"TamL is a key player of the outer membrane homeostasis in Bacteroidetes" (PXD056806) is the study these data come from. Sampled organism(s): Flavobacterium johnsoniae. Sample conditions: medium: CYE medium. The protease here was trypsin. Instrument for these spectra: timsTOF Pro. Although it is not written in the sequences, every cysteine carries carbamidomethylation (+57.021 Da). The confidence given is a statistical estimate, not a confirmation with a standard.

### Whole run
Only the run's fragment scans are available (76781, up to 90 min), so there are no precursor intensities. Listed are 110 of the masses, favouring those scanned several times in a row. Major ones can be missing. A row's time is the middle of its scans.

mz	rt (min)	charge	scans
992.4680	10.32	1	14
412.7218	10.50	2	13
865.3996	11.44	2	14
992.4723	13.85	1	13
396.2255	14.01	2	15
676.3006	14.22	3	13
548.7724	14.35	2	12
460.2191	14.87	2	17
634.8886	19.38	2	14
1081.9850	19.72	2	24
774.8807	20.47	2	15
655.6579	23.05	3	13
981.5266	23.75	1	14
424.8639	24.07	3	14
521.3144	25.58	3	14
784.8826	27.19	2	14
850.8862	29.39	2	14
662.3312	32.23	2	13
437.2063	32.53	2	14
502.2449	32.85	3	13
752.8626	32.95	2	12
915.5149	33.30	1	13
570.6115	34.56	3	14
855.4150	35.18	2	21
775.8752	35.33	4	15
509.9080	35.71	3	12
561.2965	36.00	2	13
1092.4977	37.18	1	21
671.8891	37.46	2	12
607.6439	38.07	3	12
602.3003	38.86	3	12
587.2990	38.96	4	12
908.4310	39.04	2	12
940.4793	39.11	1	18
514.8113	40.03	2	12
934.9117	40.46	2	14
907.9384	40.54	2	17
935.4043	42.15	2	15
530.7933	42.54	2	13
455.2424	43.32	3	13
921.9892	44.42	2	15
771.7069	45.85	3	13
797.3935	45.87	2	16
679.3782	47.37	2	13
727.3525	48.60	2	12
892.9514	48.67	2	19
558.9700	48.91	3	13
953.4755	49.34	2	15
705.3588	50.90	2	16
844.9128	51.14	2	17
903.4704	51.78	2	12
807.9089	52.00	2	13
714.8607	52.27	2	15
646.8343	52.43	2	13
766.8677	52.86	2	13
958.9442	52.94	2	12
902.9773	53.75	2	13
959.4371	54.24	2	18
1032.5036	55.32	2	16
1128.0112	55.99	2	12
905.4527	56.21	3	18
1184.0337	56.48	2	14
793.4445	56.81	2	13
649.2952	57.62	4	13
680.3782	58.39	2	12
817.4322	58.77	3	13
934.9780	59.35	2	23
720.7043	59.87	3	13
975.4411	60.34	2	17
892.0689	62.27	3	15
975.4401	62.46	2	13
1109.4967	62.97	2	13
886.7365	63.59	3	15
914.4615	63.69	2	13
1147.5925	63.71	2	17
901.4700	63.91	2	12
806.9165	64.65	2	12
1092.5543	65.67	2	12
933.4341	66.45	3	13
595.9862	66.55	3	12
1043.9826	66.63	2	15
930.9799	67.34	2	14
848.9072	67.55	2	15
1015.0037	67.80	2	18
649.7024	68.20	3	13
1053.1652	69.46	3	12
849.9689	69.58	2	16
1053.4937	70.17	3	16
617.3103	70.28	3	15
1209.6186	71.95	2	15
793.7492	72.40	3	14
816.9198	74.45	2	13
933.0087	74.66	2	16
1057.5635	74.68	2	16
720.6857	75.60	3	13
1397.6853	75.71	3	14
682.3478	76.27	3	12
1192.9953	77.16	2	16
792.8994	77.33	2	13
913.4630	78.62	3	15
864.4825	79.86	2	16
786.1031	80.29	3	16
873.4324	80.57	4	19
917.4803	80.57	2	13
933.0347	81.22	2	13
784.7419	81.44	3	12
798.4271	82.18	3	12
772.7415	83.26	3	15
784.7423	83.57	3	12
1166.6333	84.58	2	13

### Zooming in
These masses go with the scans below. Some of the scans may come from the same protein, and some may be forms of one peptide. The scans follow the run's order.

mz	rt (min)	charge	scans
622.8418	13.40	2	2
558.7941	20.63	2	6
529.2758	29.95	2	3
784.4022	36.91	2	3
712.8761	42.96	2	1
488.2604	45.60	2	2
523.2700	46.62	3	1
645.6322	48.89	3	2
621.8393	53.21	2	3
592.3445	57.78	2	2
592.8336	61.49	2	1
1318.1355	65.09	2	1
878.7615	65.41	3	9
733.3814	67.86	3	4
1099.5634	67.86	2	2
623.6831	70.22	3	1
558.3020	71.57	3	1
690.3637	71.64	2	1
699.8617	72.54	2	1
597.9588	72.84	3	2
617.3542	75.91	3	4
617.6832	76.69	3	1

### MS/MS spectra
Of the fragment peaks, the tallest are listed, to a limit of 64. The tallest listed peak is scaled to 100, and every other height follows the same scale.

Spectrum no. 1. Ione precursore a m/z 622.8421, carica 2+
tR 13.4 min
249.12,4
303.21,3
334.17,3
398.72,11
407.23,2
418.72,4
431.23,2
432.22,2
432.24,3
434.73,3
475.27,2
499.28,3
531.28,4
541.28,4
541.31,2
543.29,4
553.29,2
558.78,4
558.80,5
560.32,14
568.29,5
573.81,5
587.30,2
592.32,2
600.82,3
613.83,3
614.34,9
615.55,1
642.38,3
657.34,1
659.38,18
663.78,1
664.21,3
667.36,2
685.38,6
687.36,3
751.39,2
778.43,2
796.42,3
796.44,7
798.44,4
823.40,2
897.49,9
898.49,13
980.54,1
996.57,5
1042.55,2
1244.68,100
Proposed peptide: TFVTHVAEGRK, very high
From: Protease-4 (SAMN05444388_101194, A0A1M5G010)
Fragment annotation: [(249.12, "b2"), (303.21, "y2"), (398.72, "y7(2+)"), (431.23, "b4-18"), (543.29, "y5-17"), (560.32, "y5"), (568.29, "b5-18"), (614.34, "parent-17(2+)"), (659.38, "y6"), (667.36, "b6-18"), (685.38, "b6"), (778.43, "y7-18"), (796.44, "y7"), (897.49, "y8"), (1244.68, "parent")]

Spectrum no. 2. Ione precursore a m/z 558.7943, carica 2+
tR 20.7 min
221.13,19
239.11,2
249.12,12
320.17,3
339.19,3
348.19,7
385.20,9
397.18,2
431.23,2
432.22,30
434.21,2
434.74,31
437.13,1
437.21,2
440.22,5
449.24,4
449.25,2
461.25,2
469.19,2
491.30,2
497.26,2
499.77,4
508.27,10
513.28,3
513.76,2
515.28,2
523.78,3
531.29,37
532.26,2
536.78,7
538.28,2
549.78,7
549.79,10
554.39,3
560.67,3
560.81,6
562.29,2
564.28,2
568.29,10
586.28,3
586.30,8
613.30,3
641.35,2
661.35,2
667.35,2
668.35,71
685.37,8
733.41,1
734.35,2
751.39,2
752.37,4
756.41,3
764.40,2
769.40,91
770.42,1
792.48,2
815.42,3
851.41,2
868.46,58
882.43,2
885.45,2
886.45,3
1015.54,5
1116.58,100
Relative to scan 1, the neutral mass is about 128.10 Da lighter. The peaks in common include that scan's b2 and b6. Shifted by that mass: that scan's y5 to 432.22 (y4 here), y6 to 531.29 (y5 here), y7 to 668.35 (y6 here), y8 to 769.40 (y7 here).
Proposed peptide: TFVTHVAEGR, very high
From: Protease-4 (SAMN05444388_101194, A0A1M5G010)
Fragment annotation: [(221.13, "a2"), (239.11, "internal TH"), (249.12, "b2"), (348.19, "b3"), (385.20, "y7(2+)"), (431.23, "b4-18"), (432.22, "y4"), (434.74, "y8(2+)"), (437.21, "internal HVAE"), (449.24, "b4"), (508.27, "y9(2+)"), (513.28, "y5-18"), (531.29, "y5"), (549.79, "parent-18(2+)"), (568.29, "b5-18"), (586.30, "b5"), (667.35, "b6-18"), (668.35, "y6"), (685.37, "b6"), (751.39, "y7-18"), (752.37, "y7-17"), (756.41, "b7"), (769.40, "y7"), (868.46, "y8"), (885.45, "b8"), (1015.54, "y9"), (1116.58, "parent")]

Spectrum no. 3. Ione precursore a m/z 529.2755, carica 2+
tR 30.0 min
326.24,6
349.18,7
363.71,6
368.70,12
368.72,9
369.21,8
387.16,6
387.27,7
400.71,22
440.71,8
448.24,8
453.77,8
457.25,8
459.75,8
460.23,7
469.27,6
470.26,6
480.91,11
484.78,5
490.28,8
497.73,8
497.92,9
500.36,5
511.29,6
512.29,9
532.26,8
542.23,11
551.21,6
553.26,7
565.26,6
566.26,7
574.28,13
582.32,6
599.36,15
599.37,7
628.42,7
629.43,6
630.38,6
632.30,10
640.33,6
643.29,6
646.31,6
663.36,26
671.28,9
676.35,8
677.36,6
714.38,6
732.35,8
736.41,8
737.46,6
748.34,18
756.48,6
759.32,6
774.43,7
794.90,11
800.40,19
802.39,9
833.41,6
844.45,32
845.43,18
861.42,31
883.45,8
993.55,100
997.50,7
Proposed peptide: SGIHM(ox)EVIR, very high
From: Protease-4 (SAMN05444388_101194, A0A1M5G010)
Fragment annotation: [(387.27, "y3"), (400.71, "y6(2+)"), (448.24, "y7-18(2+)"), (457.25, "y7(2+)"), (542.23, "b5"), (599.36, "y5-64"), (643.29, "a6"), (646.31, "y5-17"), (663.36, "y5"), (671.28, "b6"), (736.41, "y6-64"), (800.40, "y6"), (883.45, "b8")]

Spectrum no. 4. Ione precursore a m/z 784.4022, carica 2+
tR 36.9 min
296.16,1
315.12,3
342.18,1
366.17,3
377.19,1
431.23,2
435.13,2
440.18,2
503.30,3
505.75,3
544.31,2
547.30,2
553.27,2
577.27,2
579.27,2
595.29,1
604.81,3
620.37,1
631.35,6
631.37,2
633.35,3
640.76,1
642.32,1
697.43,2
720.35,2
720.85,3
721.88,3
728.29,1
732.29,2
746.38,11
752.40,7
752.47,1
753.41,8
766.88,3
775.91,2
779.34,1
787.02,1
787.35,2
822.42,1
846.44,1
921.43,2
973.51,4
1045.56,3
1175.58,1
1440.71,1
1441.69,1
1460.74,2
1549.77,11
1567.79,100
Proposed peptide: KM(ox)TFAQVDSIAQGR, very high
From: Protease-4 (SAMN05444388_101194, A0A1M5G010)
Fragment annotation: [(342.18, "y3-18"), (377.19, "b3"), (431.23, "y4"), (544.31, "y5"), (577.27, "b5-18"), (595.29, "b5"), (604.81, "b11(2+)"), (631.35, "y6"), (720.35, "y13(2+)"), (746.38, "y7"), (752.40, "parent-64(2+)"), (822.42, "b7"), (973.51, "y9"), (1567.79, "parent")]

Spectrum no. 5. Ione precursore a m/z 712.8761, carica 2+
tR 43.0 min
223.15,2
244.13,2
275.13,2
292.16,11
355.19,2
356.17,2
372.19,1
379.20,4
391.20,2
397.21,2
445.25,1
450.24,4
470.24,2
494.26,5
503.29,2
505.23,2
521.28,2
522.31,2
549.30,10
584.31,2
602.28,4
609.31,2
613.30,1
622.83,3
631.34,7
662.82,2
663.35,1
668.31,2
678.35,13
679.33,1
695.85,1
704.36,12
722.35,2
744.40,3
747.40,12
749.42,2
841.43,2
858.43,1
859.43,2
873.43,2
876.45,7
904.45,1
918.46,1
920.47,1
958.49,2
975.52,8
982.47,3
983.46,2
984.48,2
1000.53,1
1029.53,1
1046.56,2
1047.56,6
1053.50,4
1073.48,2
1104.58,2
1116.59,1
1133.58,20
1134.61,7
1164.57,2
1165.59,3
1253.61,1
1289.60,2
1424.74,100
Proposed peptide: YKSAVEPFLENK, very high
From: Protease-4 (SAMN05444388_101194, A0A1M5G010)
Fragment annotation: [(244.13, "y2-17"), (275.13, "b2-17"), (292.16, "b2"), (372.19, "y3-18"), (379.20, "b3"), (450.24, "b4"), (503.29, "y4"), (549.30, "b5"), (622.83, "y11-17(2+)"), (631.34, "y11(2+)"), (678.35, "b6"), (704.36, "parent-17(2+)"), (747.40, "y6"), (858.43, "y7-18"), (859.43, "y7-17"), (876.45, "y7"), (904.45, "b8-18"), (958.49, "y8-17"), (975.52, "y8"), (1029.53, "y9-17"), (1046.56, "y9"), (1133.58, "y10"), (1164.57, "b10"), (1424.74, "parent")]
Probable second peptide in the scan: TASLAIM(ox)NNPSYK/2 at m/z 713.35, with y3 397.21, y4 494.26, y6 722.35, y8 982.47, y9 1053.50

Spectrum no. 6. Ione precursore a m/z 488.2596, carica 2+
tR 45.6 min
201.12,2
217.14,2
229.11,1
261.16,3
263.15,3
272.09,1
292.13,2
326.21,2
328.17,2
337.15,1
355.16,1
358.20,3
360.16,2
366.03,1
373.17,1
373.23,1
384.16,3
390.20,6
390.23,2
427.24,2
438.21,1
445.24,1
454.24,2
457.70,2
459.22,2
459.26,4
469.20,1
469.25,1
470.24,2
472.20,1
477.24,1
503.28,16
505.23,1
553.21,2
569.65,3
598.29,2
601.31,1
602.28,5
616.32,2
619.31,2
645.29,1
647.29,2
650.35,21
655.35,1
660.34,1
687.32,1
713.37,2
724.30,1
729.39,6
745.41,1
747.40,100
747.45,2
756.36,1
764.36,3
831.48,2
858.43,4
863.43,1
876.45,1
Against scan 5, this peptide measures about 449.23 Da lighter. Recurring here: that scan's y4, y6 and y7. Shifted by that mass: that scan's b6 to 229.11 (b2 here).
Proposed peptide: VEPFLENK, very high
From: Protease-4 (SAMN05444388_101194, A0A1M5G010)
Fragment annotation: [(201.12, "a2"), (229.11, "b2"), (261.16, "y2"), (373.17, "y3-17"), (390.20, "y3"), (503.28, "y4"), (650.35, "y5"), (729.39, "y6-18"), (747.40, "y6"), (858.43, "y7-18"), (876.45, "y7")]

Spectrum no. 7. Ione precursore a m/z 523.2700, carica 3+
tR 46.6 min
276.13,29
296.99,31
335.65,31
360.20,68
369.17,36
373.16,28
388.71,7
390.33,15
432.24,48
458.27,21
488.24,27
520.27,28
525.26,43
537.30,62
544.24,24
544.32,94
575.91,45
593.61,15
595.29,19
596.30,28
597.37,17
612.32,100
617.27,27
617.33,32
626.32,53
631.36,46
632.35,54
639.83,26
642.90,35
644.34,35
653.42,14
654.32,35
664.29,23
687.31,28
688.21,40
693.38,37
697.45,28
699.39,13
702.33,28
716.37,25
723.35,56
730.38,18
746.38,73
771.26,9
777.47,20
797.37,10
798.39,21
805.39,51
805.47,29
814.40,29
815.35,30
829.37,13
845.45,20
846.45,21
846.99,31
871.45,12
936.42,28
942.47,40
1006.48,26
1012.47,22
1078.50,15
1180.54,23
The same neutral mass as scan 4, in a different charge state, but 10 min later. Recurring here: scan 4's b5, y5, y6 and y7.
Proposed peptide: KM(ox)TFAQVDSIAQGR, very high
From: Protease-4 (SAMN05444388_101194, A0A1M5G010)
Fragment annotation: [(276.13, "b2"), (360.20, "y3"), (544.32, "y5"), (595.29, "b5"), (596.30, "y11(2+)"), (631.36, "y6"), (723.35, "b6"), (746.38, "y7"), (805.39, "b7-17"), (845.45, "y8"), (846.45, "y8 iso1"), (1006.48, "b9-18")]

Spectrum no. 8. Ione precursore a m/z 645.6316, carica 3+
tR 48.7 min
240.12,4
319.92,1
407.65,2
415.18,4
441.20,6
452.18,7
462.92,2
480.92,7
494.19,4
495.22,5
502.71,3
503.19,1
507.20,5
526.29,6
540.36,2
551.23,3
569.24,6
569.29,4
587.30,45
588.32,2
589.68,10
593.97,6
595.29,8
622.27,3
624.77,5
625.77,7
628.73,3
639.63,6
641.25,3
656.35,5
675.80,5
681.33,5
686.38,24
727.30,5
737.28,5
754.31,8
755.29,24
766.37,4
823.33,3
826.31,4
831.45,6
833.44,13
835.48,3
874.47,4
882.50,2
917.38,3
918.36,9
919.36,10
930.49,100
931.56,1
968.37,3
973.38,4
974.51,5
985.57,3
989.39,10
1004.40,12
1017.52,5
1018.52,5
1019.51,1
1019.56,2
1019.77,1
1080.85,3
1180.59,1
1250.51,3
Proposed peptide: THENSANYSPFVPVDEK as its M+1 isotope, moderate / THENSAN(deam)YSPFVPVDEK, very low
The extra dalton could be deamidation or an isotope peak.
From: Protease-4 (SAMN05444388_101194, A0A1M5G010)
Fragment annotation under the best match: [(441.20, "internal PVDE"), (494.19, "b9-17(2+)"), (502.71, "b9(2+)"), (551.23, "b10(2+)"), (569.24, "b5"), (569.29, "y5-18"), (587.30, "y5"), (622.27, "b6-18"), (624.77, "b11(2+)"), (639.63, "parent-17(3+)"), (686.38, "y6"), (737.28, "b7-17"), (754.31, "b7"), (833.44, "y7"), (917.38, "b8"), (930.49, "y8"), (1004.40, "b9"), (1017.52, "y9"), (1018.52, "y9 iso1"), (1180.59, "y10")]

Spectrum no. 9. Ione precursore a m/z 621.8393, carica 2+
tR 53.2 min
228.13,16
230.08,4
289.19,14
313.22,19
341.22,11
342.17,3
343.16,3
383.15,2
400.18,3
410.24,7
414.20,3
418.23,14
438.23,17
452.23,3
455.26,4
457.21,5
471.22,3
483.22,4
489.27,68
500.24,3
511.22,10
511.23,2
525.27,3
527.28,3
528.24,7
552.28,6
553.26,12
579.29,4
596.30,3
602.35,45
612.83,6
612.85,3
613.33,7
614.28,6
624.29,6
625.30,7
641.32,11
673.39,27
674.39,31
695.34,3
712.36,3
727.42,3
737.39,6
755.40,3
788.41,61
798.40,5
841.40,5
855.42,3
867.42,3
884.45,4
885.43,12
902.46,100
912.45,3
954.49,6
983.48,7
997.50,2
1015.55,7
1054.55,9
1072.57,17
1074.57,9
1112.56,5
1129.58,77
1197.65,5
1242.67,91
Proposed peptide: IGGLNDAIAEAAK, very high
From: Protease-4 (SAMN05444388_101194, A0A1M5G010)
Fragment annotation: [(228.13, "b3"), (230.08, "internal ND"), (289.19, "y3"), (313.22, "a4"), (341.22, "b4"), (342.17, "internal GGLN"), (343.16, "internal LND"), (400.18, "internal GLND"), (414.20, "internal LNDA"), (418.23, "y4"), (438.23, "b5-17"), (455.26, "b5"), (489.27, "y5"), (552.28, "b6-18"), (553.26, "b6-17"), (602.35, "y6"), (612.83, "parent-18(2+)"), (613.33, "parent-17(2+)"), (624.29, "b7-17"), (641.32, "b7"), (673.39, "y7"), (737.39, "b8-17"), (788.41, "y8"), (884.45, "y9-18"), (885.43, "y9-17"), (902.46, "y9"), (954.49, "b10"), (1015.55, "y10"), (1054.55, "y11-18"), (1072.57, "y11"), (1112.56, "y12-17"), (1129.58, "y12"), (1242.67, "parent")]

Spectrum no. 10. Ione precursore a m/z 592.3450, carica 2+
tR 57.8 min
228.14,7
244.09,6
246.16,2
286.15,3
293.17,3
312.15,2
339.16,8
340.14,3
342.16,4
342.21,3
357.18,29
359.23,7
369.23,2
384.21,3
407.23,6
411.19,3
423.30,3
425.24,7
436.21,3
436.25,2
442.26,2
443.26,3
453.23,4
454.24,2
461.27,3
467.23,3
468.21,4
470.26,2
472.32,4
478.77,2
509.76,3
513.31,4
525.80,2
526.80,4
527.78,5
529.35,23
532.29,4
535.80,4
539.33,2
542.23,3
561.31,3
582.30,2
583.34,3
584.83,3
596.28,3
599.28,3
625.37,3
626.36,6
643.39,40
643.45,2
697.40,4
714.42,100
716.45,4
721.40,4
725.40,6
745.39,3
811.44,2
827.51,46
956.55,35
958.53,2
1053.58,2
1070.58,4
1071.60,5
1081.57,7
Proposed peptide: LNEIANGLLAR, very high
From: Protease-4 (SAMN05444388_101194, A0A1M5G010)
Fragment annotation: [(228.14, "b2"), (246.16, "y2"), (339.16, "b3-18"), (342.21, "y3-17"), (357.18, "b3"), (359.23, "y3"), (453.23, "b4-17"), (470.26, "b4"), (472.32, "y4"), (478.77, "y9(2+)"), (526.80, "y10-18(2+)"), (529.35, "y5"), (535.80, "y10(2+)"), (583.34, "parent-18(2+)"), (626.36, "y6-17"), (643.39, "y6"), (697.40, "y7-17"), (714.42, "y7"), (827.51, "y8"), (956.55, "y9"), (1053.58, "y10-17"), (1070.58, "y10")]

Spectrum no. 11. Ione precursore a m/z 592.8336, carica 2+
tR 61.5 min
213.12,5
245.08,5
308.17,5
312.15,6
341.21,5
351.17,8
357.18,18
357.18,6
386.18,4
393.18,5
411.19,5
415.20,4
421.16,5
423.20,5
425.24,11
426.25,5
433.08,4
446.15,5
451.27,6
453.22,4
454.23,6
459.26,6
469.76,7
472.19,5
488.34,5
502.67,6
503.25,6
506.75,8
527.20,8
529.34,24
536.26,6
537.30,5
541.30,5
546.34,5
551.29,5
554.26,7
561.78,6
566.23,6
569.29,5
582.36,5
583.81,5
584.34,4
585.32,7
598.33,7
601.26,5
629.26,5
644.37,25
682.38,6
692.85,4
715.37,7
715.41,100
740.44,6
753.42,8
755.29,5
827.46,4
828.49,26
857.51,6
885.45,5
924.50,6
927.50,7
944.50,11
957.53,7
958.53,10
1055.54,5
Relative to scan 10, the neutral mass is about 0.98 Da heavier. Shared peaks include scan 10's b3 and y5. Shifted by that mass: that scan's y6 to 644.37, y7 to 715.41, y8 to 828.49, y9 to 957.53.
Proposed peptide: LNEIAN(deam)GLLAR, very high
From: Protease-4 (SAMN05444388_101194, A0A1M5G010)
Fragment annotation: [(357.18, "b3"), (529.34, "y5"), (541.30, "b5"), (644.37, "y6"), (715.41, "y7"), (828.49, "y8"), (957.53, "y9")]

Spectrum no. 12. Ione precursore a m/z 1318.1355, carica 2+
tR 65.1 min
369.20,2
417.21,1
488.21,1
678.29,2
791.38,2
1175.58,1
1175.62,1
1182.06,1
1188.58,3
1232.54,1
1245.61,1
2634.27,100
Proposed peptide: VKPVVVSMGN(deam)YAASGGYYIACNADK, low / VKPVVVSMGNYAASGGYYIACNADK as its M+1 isotope, very low
The extra dalton could be deamidation or an isotope peak.
From: Protease-4 (SAMN05444388_101194, A0A1M5G010), if the peptide is right
Fragment annotation under the best match: [(678.29, "y6"), (791.38, "y7"), (1175.62, "b11")]

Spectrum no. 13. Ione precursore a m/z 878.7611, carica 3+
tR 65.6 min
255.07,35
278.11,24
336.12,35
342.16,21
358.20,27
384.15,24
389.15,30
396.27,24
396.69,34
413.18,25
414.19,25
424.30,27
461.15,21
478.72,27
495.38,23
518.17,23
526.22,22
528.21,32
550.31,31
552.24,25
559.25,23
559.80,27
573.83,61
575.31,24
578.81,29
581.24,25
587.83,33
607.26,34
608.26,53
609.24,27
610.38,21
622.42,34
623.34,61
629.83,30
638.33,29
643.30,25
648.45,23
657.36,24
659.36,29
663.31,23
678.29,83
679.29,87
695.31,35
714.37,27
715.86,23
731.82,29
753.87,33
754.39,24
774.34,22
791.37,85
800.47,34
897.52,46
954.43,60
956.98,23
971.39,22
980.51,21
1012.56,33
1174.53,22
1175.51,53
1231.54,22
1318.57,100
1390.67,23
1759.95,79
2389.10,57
Proposed peptide: VKPVVVSMGNYAASGGYYIACNADK, very high
From: Protease-4 (SAMN05444388_101194, A0A1M5G010)
Fragment annotation: [(461.15, "internal CNAD"), (559.25, "y9(2+)"), (578.81, "b11-18(2+)"), (587.83, "b11(2+)"), (607.26, "y5"), (622.42, "b6"), (623.34, "b12(2+)"), (678.29, "y6"), (695.31, "y13(2+)"), (774.34, "y7-17"), (791.37, "y7"), (897.52, "b9"), (954.43, "y8"), (1174.53, "y10"), (1231.54, "y11"), (1318.57, "y12"), (2389.10, "y23-18")]

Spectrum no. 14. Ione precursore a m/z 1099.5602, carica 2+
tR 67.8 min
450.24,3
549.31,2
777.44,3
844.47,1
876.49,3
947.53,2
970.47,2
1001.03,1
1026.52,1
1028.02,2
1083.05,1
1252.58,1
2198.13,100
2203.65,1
Proposed peptide: AQHLVDIVAYEDVYHNAIK, high
From: Protease-4 (SAMN05444388_101194, A0A1M5G010)
Fragment annotation: [(450.24, "b4"), (549.31, "b5"), (777.44, "b7"), (844.47, "y7"), (876.49, "b8"), (947.53, "b9"), (1026.52, "b18(2+)"), (2198.13, "parent")]

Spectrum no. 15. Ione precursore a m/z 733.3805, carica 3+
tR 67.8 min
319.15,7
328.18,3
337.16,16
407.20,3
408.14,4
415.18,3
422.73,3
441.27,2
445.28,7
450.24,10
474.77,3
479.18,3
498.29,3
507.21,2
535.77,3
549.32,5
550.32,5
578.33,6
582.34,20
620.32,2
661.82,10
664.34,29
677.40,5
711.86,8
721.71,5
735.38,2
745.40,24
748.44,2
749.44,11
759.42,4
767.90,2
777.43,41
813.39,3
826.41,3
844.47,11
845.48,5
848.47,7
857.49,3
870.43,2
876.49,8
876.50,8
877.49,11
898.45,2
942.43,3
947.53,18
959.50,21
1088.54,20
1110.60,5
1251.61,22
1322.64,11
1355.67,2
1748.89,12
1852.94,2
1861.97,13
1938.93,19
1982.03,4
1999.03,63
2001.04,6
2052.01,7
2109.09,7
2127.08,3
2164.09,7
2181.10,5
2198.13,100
The same neutral mass as scan 14, in a different charge state and at about the same time. Shared peaks include scan 14's b4, b5, b7, b8, b9 and y7.
Proposed peptide: AQHLVDIVAYEDVYHNAIK, very high
From: Protease-4 (SAMN05444388_101194, A0A1M5G010)
Fragment annotation: [(319.15, "b3-18"), (337.16, "b3"), (408.14, "internal YED"), (422.73, "y7(2+)"), (441.27, "internal LVDI"), (445.28, "y4"), (450.24, "b4"), (479.18, "internal AYED"), (507.21, "internal YEDV"), (535.77, "y9-18(2+)"), (549.32, "b5"), (582.34, "y5"), (620.32, "b11(2+)"), (661.82, "y11(2+)"), (664.34, "b6"), (745.40, "y6"), (759.42, "b7-18"), (767.90, "y13(2+)"), (777.43, "b7"), (844.47, "y7"), (876.49, "b8"), (947.53, "b9"), (959.50, "y8"), (1088.54, "y9"), (1110.60, "b10"), (1251.61, "y10"), (1322.64, "y11"), (1748.89, "y15"), (1861.97, "y16"), (1938.93, "b17"), (1982.03, "y17-17"), (1999.03, "y17"), (2052.01, "b18"), (2109.09, "y18-18"), (2127.08, "y18"), (2198.13, "parent")]

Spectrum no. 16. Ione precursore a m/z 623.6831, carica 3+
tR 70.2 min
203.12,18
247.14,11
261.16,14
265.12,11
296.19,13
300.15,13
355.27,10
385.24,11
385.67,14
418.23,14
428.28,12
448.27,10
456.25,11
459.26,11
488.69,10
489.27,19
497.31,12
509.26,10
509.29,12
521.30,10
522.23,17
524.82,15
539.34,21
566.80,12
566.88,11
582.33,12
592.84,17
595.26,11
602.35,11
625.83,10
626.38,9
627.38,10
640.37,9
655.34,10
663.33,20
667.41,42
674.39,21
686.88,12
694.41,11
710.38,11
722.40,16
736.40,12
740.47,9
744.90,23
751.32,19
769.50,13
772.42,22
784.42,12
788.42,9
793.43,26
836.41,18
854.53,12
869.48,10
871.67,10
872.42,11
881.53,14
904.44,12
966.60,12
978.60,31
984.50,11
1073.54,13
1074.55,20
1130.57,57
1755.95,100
Against scan 9, this peptide measures about 626.36 Da heavier. The peaks in common include scan 9's y4, y5, y6 and y8. Shifted by that mass: that scan's y12 to 1755.95 (y18 here).
Proposed peptide: IGLVDKIGGLN(deam)DAIAEAAK, very high
From: Protease-4 (SAMN05444388_101194, A0A1M5G010)
Fragment annotation: [(418.23, "y4"), (489.27, "y5"), (602.35, "y6"), (625.83, "b13-17(2+)"), (626.38, "b6"), (784.42, "y16-18(2+)"), (788.42, "y8"), (793.43, "y16(2+)"), (869.48, "y18-18(2+)"), (966.60, "b10"), (1073.54, "y11"), (1130.57, "y12"), (1755.95, "y18")]

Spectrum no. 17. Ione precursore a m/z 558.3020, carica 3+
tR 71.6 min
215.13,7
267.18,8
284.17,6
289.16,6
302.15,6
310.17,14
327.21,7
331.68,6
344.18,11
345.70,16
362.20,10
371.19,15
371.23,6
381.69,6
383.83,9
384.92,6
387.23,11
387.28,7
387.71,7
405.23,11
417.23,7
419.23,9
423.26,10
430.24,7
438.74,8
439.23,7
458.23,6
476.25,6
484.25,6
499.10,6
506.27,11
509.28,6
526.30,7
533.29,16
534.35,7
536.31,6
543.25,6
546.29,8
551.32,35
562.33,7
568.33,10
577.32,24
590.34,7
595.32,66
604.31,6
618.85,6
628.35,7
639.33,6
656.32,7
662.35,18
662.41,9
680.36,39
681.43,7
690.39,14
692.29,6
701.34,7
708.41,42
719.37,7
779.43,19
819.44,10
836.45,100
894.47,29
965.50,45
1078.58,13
Proposed peptide: FKAFTLEGVEQIYK, very high
From: Protease-4 (SAMN05444388_101194, A0A1M5G010)
Fragment annotation: [(310.17, "y2"), (331.68, "y5-18(2+)"), (345.70, "b6-18(2+)"), (371.19, "internal EQI"), (419.23, "b7(2+)"), (423.26, "y3"), (438.74, "b8-18(2+)"), (439.23, "b8-17(2+)"), (509.28, "y13(3+)"), (551.32, "y4"), (577.32, "b5-18"), (595.32, "b5"), (662.35, "y5-18"), (680.36, "y5"), (690.39, "b6-18"), (708.41, "b6"), (779.43, "y6"), (819.44, "b7-18"), (836.45, "y7"), (894.47, "b8"), (965.50, "y8"), (1078.58, "y9")]

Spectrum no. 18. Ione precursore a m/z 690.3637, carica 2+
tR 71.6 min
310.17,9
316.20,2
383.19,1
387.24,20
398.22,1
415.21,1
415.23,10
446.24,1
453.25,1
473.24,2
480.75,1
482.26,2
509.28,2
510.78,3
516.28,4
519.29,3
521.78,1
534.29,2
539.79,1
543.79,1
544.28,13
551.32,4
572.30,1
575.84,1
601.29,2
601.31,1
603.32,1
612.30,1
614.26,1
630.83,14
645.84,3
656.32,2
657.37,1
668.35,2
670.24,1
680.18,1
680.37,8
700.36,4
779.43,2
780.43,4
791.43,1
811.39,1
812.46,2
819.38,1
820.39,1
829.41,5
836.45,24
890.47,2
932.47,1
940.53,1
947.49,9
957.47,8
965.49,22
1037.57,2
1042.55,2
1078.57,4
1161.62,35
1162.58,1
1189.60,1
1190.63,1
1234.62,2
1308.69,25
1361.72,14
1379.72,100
Against scan 17, the neutral mass is about 293.17 Da lighter. Recurring here: that scan's y2, y4, y5, y6, y7, y8 and y9. Shifted by that mass: that scan's b6 to 415.23 (b4 here), b8 to 601.31 (b6 here).
Proposed peptide: AFT(-h2o)LEGVEQIYK, high
From: Protease-4 (SAMN05444388_101194, A0A1M5G010)
Fragment annotation: [(310.17, "y2"), (383.19, "internal T(-h2o)LEG"), (387.24, "a4"), (415.23, "b4"), (473.24, "internal FT(-h2o)LE"), (534.29, "y4-17"), (539.79, "y9(2+)"), (544.28, "b5"), (551.32, "y4"), (572.30, "y10-18(2+)"), (601.31, "b6"), (645.84, "y11-18(2+)"), (680.37, "y5"), (700.36, "b7"), (779.43, "y6"), (811.39, "b8-18"), (829.41, "b8"), (836.45, "y7"), (947.49, "y8-18"), (957.47, "b9"), (965.49, "y8"), (1078.57, "y9"), (1161.62, "y10"), (1308.69, "y11"), (1379.72, "parent")]

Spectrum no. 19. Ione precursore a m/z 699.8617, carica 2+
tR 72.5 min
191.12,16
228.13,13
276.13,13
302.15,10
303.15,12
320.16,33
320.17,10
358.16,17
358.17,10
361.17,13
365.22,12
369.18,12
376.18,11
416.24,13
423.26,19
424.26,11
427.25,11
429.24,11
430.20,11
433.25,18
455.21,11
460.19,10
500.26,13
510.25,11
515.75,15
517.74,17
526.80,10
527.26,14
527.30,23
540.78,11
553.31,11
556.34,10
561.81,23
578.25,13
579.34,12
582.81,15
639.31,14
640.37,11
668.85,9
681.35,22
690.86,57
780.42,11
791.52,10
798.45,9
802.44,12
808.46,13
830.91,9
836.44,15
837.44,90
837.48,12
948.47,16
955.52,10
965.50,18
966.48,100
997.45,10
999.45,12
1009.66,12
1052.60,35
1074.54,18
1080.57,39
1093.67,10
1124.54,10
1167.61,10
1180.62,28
Proposed peptide: AFTLEGVEQ(deam)IYK, very high
From: Protease-4 (SAMN05444388_101194, A0A1M5G010)
Fragment annotation: [(191.12, "a2"), (302.15, "b3-18"), (423.26, "y3"), (433.25, "b4"), (681.35, "y5"), (690.86, "parent-18(2+)"), (780.42, "y6"), (837.44, "y7"), (948.47, "y8-18"), (966.48, "y8"), (1180.62, "y10")]

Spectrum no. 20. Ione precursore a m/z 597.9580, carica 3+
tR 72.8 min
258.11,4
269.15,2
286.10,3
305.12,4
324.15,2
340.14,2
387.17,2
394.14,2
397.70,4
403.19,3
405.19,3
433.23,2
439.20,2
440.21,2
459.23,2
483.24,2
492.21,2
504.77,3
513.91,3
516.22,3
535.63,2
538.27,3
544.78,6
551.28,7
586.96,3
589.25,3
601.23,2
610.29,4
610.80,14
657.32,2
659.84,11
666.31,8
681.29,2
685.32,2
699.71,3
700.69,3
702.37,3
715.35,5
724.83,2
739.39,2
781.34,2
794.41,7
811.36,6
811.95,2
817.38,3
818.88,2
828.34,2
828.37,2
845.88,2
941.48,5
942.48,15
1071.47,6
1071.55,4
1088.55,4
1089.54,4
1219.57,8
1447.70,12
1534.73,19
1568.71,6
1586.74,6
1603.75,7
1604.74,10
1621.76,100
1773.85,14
Proposed peptide: GLSSEVMFFKDFQEK, very high
From: Protease-4 (SAMN05444388_101194, A0A1M5G010)
Fragment annotation: [(397.70, "y6(2+)"), (538.27, "internal FFKD"), (544.78, "y8(2+)"), (551.28, "y4"), (610.29, "y9(2+)"), (659.84, "y10(2+)"), (666.31, "y5"), (715.35, "y11-18(2+)"), (794.41, "y6"), (941.48, "y7"), (1088.55, "y8"), (1089.54, "y8 iso1"), (1219.57, "y9"), (1447.70, "y11"), (1534.73, "y12"), (1603.75, "y13-18"), (1604.74, "y13-17"), (1621.76, "y13")]

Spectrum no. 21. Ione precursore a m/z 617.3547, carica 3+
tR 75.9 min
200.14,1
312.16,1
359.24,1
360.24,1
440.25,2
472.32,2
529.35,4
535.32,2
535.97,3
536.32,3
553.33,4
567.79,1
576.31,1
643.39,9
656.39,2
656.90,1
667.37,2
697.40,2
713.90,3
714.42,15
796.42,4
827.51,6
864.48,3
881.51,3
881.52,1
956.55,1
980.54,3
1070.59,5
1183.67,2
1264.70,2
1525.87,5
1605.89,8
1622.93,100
Against scan 10, the neutral mass is about 666.37 Da heavier. Shared peaks include that scan's y3, y4, y5, y6, y7, y8, y9 and y10.
Proposed peptide: NIPVDKLNEIANGLLAR, very high
From: Protease-4 (SAMN05444388_101194, A0A1M5G010)
Fragment annotation: [(200.14, "a2"), (359.24, "y3"), (440.25, "internal PVDK"), (472.32, "y4"), (529.35, "y5"), (553.33, "internal PVDKL"), (643.39, "y6"), (656.39, "y12(2+)"), (667.37, "b6"), (697.40, "y7-17"), (713.90, "y13(2+)"), (714.42, "y7"), (827.51, "y8"), (956.55, "y9"), (1070.59, "y10"), (1183.67, "y11"), (1525.87, "y14"), (1605.89, "y15-17"), (1622.93, "y15")]

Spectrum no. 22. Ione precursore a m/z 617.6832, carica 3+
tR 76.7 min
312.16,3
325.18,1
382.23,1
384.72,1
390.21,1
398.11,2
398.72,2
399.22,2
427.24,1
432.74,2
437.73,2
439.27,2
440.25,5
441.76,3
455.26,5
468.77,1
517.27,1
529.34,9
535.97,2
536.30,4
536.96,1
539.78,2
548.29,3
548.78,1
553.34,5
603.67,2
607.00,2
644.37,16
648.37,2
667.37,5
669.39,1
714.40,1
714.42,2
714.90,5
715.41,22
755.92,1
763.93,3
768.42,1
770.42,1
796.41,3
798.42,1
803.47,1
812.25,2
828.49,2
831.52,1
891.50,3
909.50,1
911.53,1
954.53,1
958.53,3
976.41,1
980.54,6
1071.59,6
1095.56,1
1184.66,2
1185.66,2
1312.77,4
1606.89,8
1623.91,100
Against scan 21, this peptide measures about 0.99 Da heavier. Recurring here: scan 21's b6 and y5. Moved by the same mass: scan 21's y6 to 644.37, y7 to 715.41, y8 to 828.49, y10 to 1071.59, y11 to 1184.66.
Proposed peptide: NIPVDKLNEIAN(deam)GLLAR, high / NIPVDKLENIAN(deam)GLLAR, very low
The peaks leave doubt about the order of one residue pair.
From: Protease-4 (SAMN05444388_101194, A0A1M5G010)
Fragment annotation under the best match: [(440.25, "internal PVDK"), (529.34, "y5"), (553.34, "internal PVDKL"), (644.37, "y6"), (648.37, "y12-17(2+)"), (667.37, "b6"), (714.40, "y13(2+)"), (715.41, "y7"), (763.93, "y14(2+)"), (828.49, "y8"), (1071.59, "y10"), (1184.66, "y11"), (1185.66, "y11 iso1"), (1312.77, "y12"), (1606.89, "y15-17"), (1623.91, "y15")]

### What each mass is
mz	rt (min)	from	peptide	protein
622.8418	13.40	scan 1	TFVTHVAEGRK	Protease-4 (A0A1M5G010)
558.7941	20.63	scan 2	TFVTHVAEGR	Protease-4 (A0A1M5G010)
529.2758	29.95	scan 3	SGIHM(ox)EVIR	Protease-4 (A0A1M5G010)
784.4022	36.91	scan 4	KM(ox)TFAQVDSIAQGR	Protease-4 (A0A1M5G010)
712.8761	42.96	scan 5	YKSAVEPFLENK	Protease-4 (A0A1M5G010)
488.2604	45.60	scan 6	VEPFLENK	Protease-4 (A0A1M5G010)
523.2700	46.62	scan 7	KM(ox)TFAQVDSIAQGR	Protease-4 (A0A1M5G010)
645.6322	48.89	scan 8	THENSANYSPFVPVDEK as its M+1 isotope (uncertain)	Protease-4 (A0A1M5G010)
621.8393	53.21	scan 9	IGGLNDAIAEAAK	Protease-4 (A0A1M5G010)
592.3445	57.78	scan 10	LNEIANGLLAR	Protease-4 (A0A1M5G010)
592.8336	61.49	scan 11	LNEIAN(deam)GLLAR	Protease-4 (A0A1M5G010)
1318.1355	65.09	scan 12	VKPVVVSMGN(deam)YAASGGYYIACNADK (only a guess)	Protease-4 (A0A1M5G010), if the peptide is right
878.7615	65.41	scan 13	VKPVVVSMGNYAASGGYYIACNADK	Protease-4 (A0A1M5G010)
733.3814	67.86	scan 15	AQHLVDIVAYEDVYHNAIK	Protease-4 (A0A1M5G010)
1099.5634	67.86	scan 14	AQHLVDIVAYEDVYHNAIK	Protease-4 (A0A1M5G010)
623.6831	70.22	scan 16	IGLVDKIGGLN(deam)DAIAEAAK	Protease-4 (A0A1M5G010)
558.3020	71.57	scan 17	FKAFTLEGVEQIYK	Protease-4 (A0A1M5G010)
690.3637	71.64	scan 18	AFT(-h2o)LEGVEQIYK	Protease-4 (A0A1M5G010)
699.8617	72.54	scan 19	AFTLEGVEQ(deam)IYK	Protease-4 (A0A1M5G010)
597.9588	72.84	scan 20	GLSSEVMFFKDFQEK	Protease-4 (A0A1M5G010)
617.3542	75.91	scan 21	NIPVDKLNEIANGLLAR	Protease-4 (A0A1M5G010)
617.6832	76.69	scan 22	NIPVDKLNEIAN(deam)GLLAR	Protease-4 (A0A1M5G010)

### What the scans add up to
- Scans 1, 2, 3, 4, 5, 6, 7, 8, 9, 10, 11, 13, 14, 15, 16, 17, 18, 19, 20, 21 and 22: 16 peptides of Protease-4 (SAMN05444388_101194, A0A1M5G010). These scans cover residues 160-183, 187-198, 227-243, 250-268, 371-395, 432-486 and 496-514 of its 585 residues. Scan 12 may belong here too.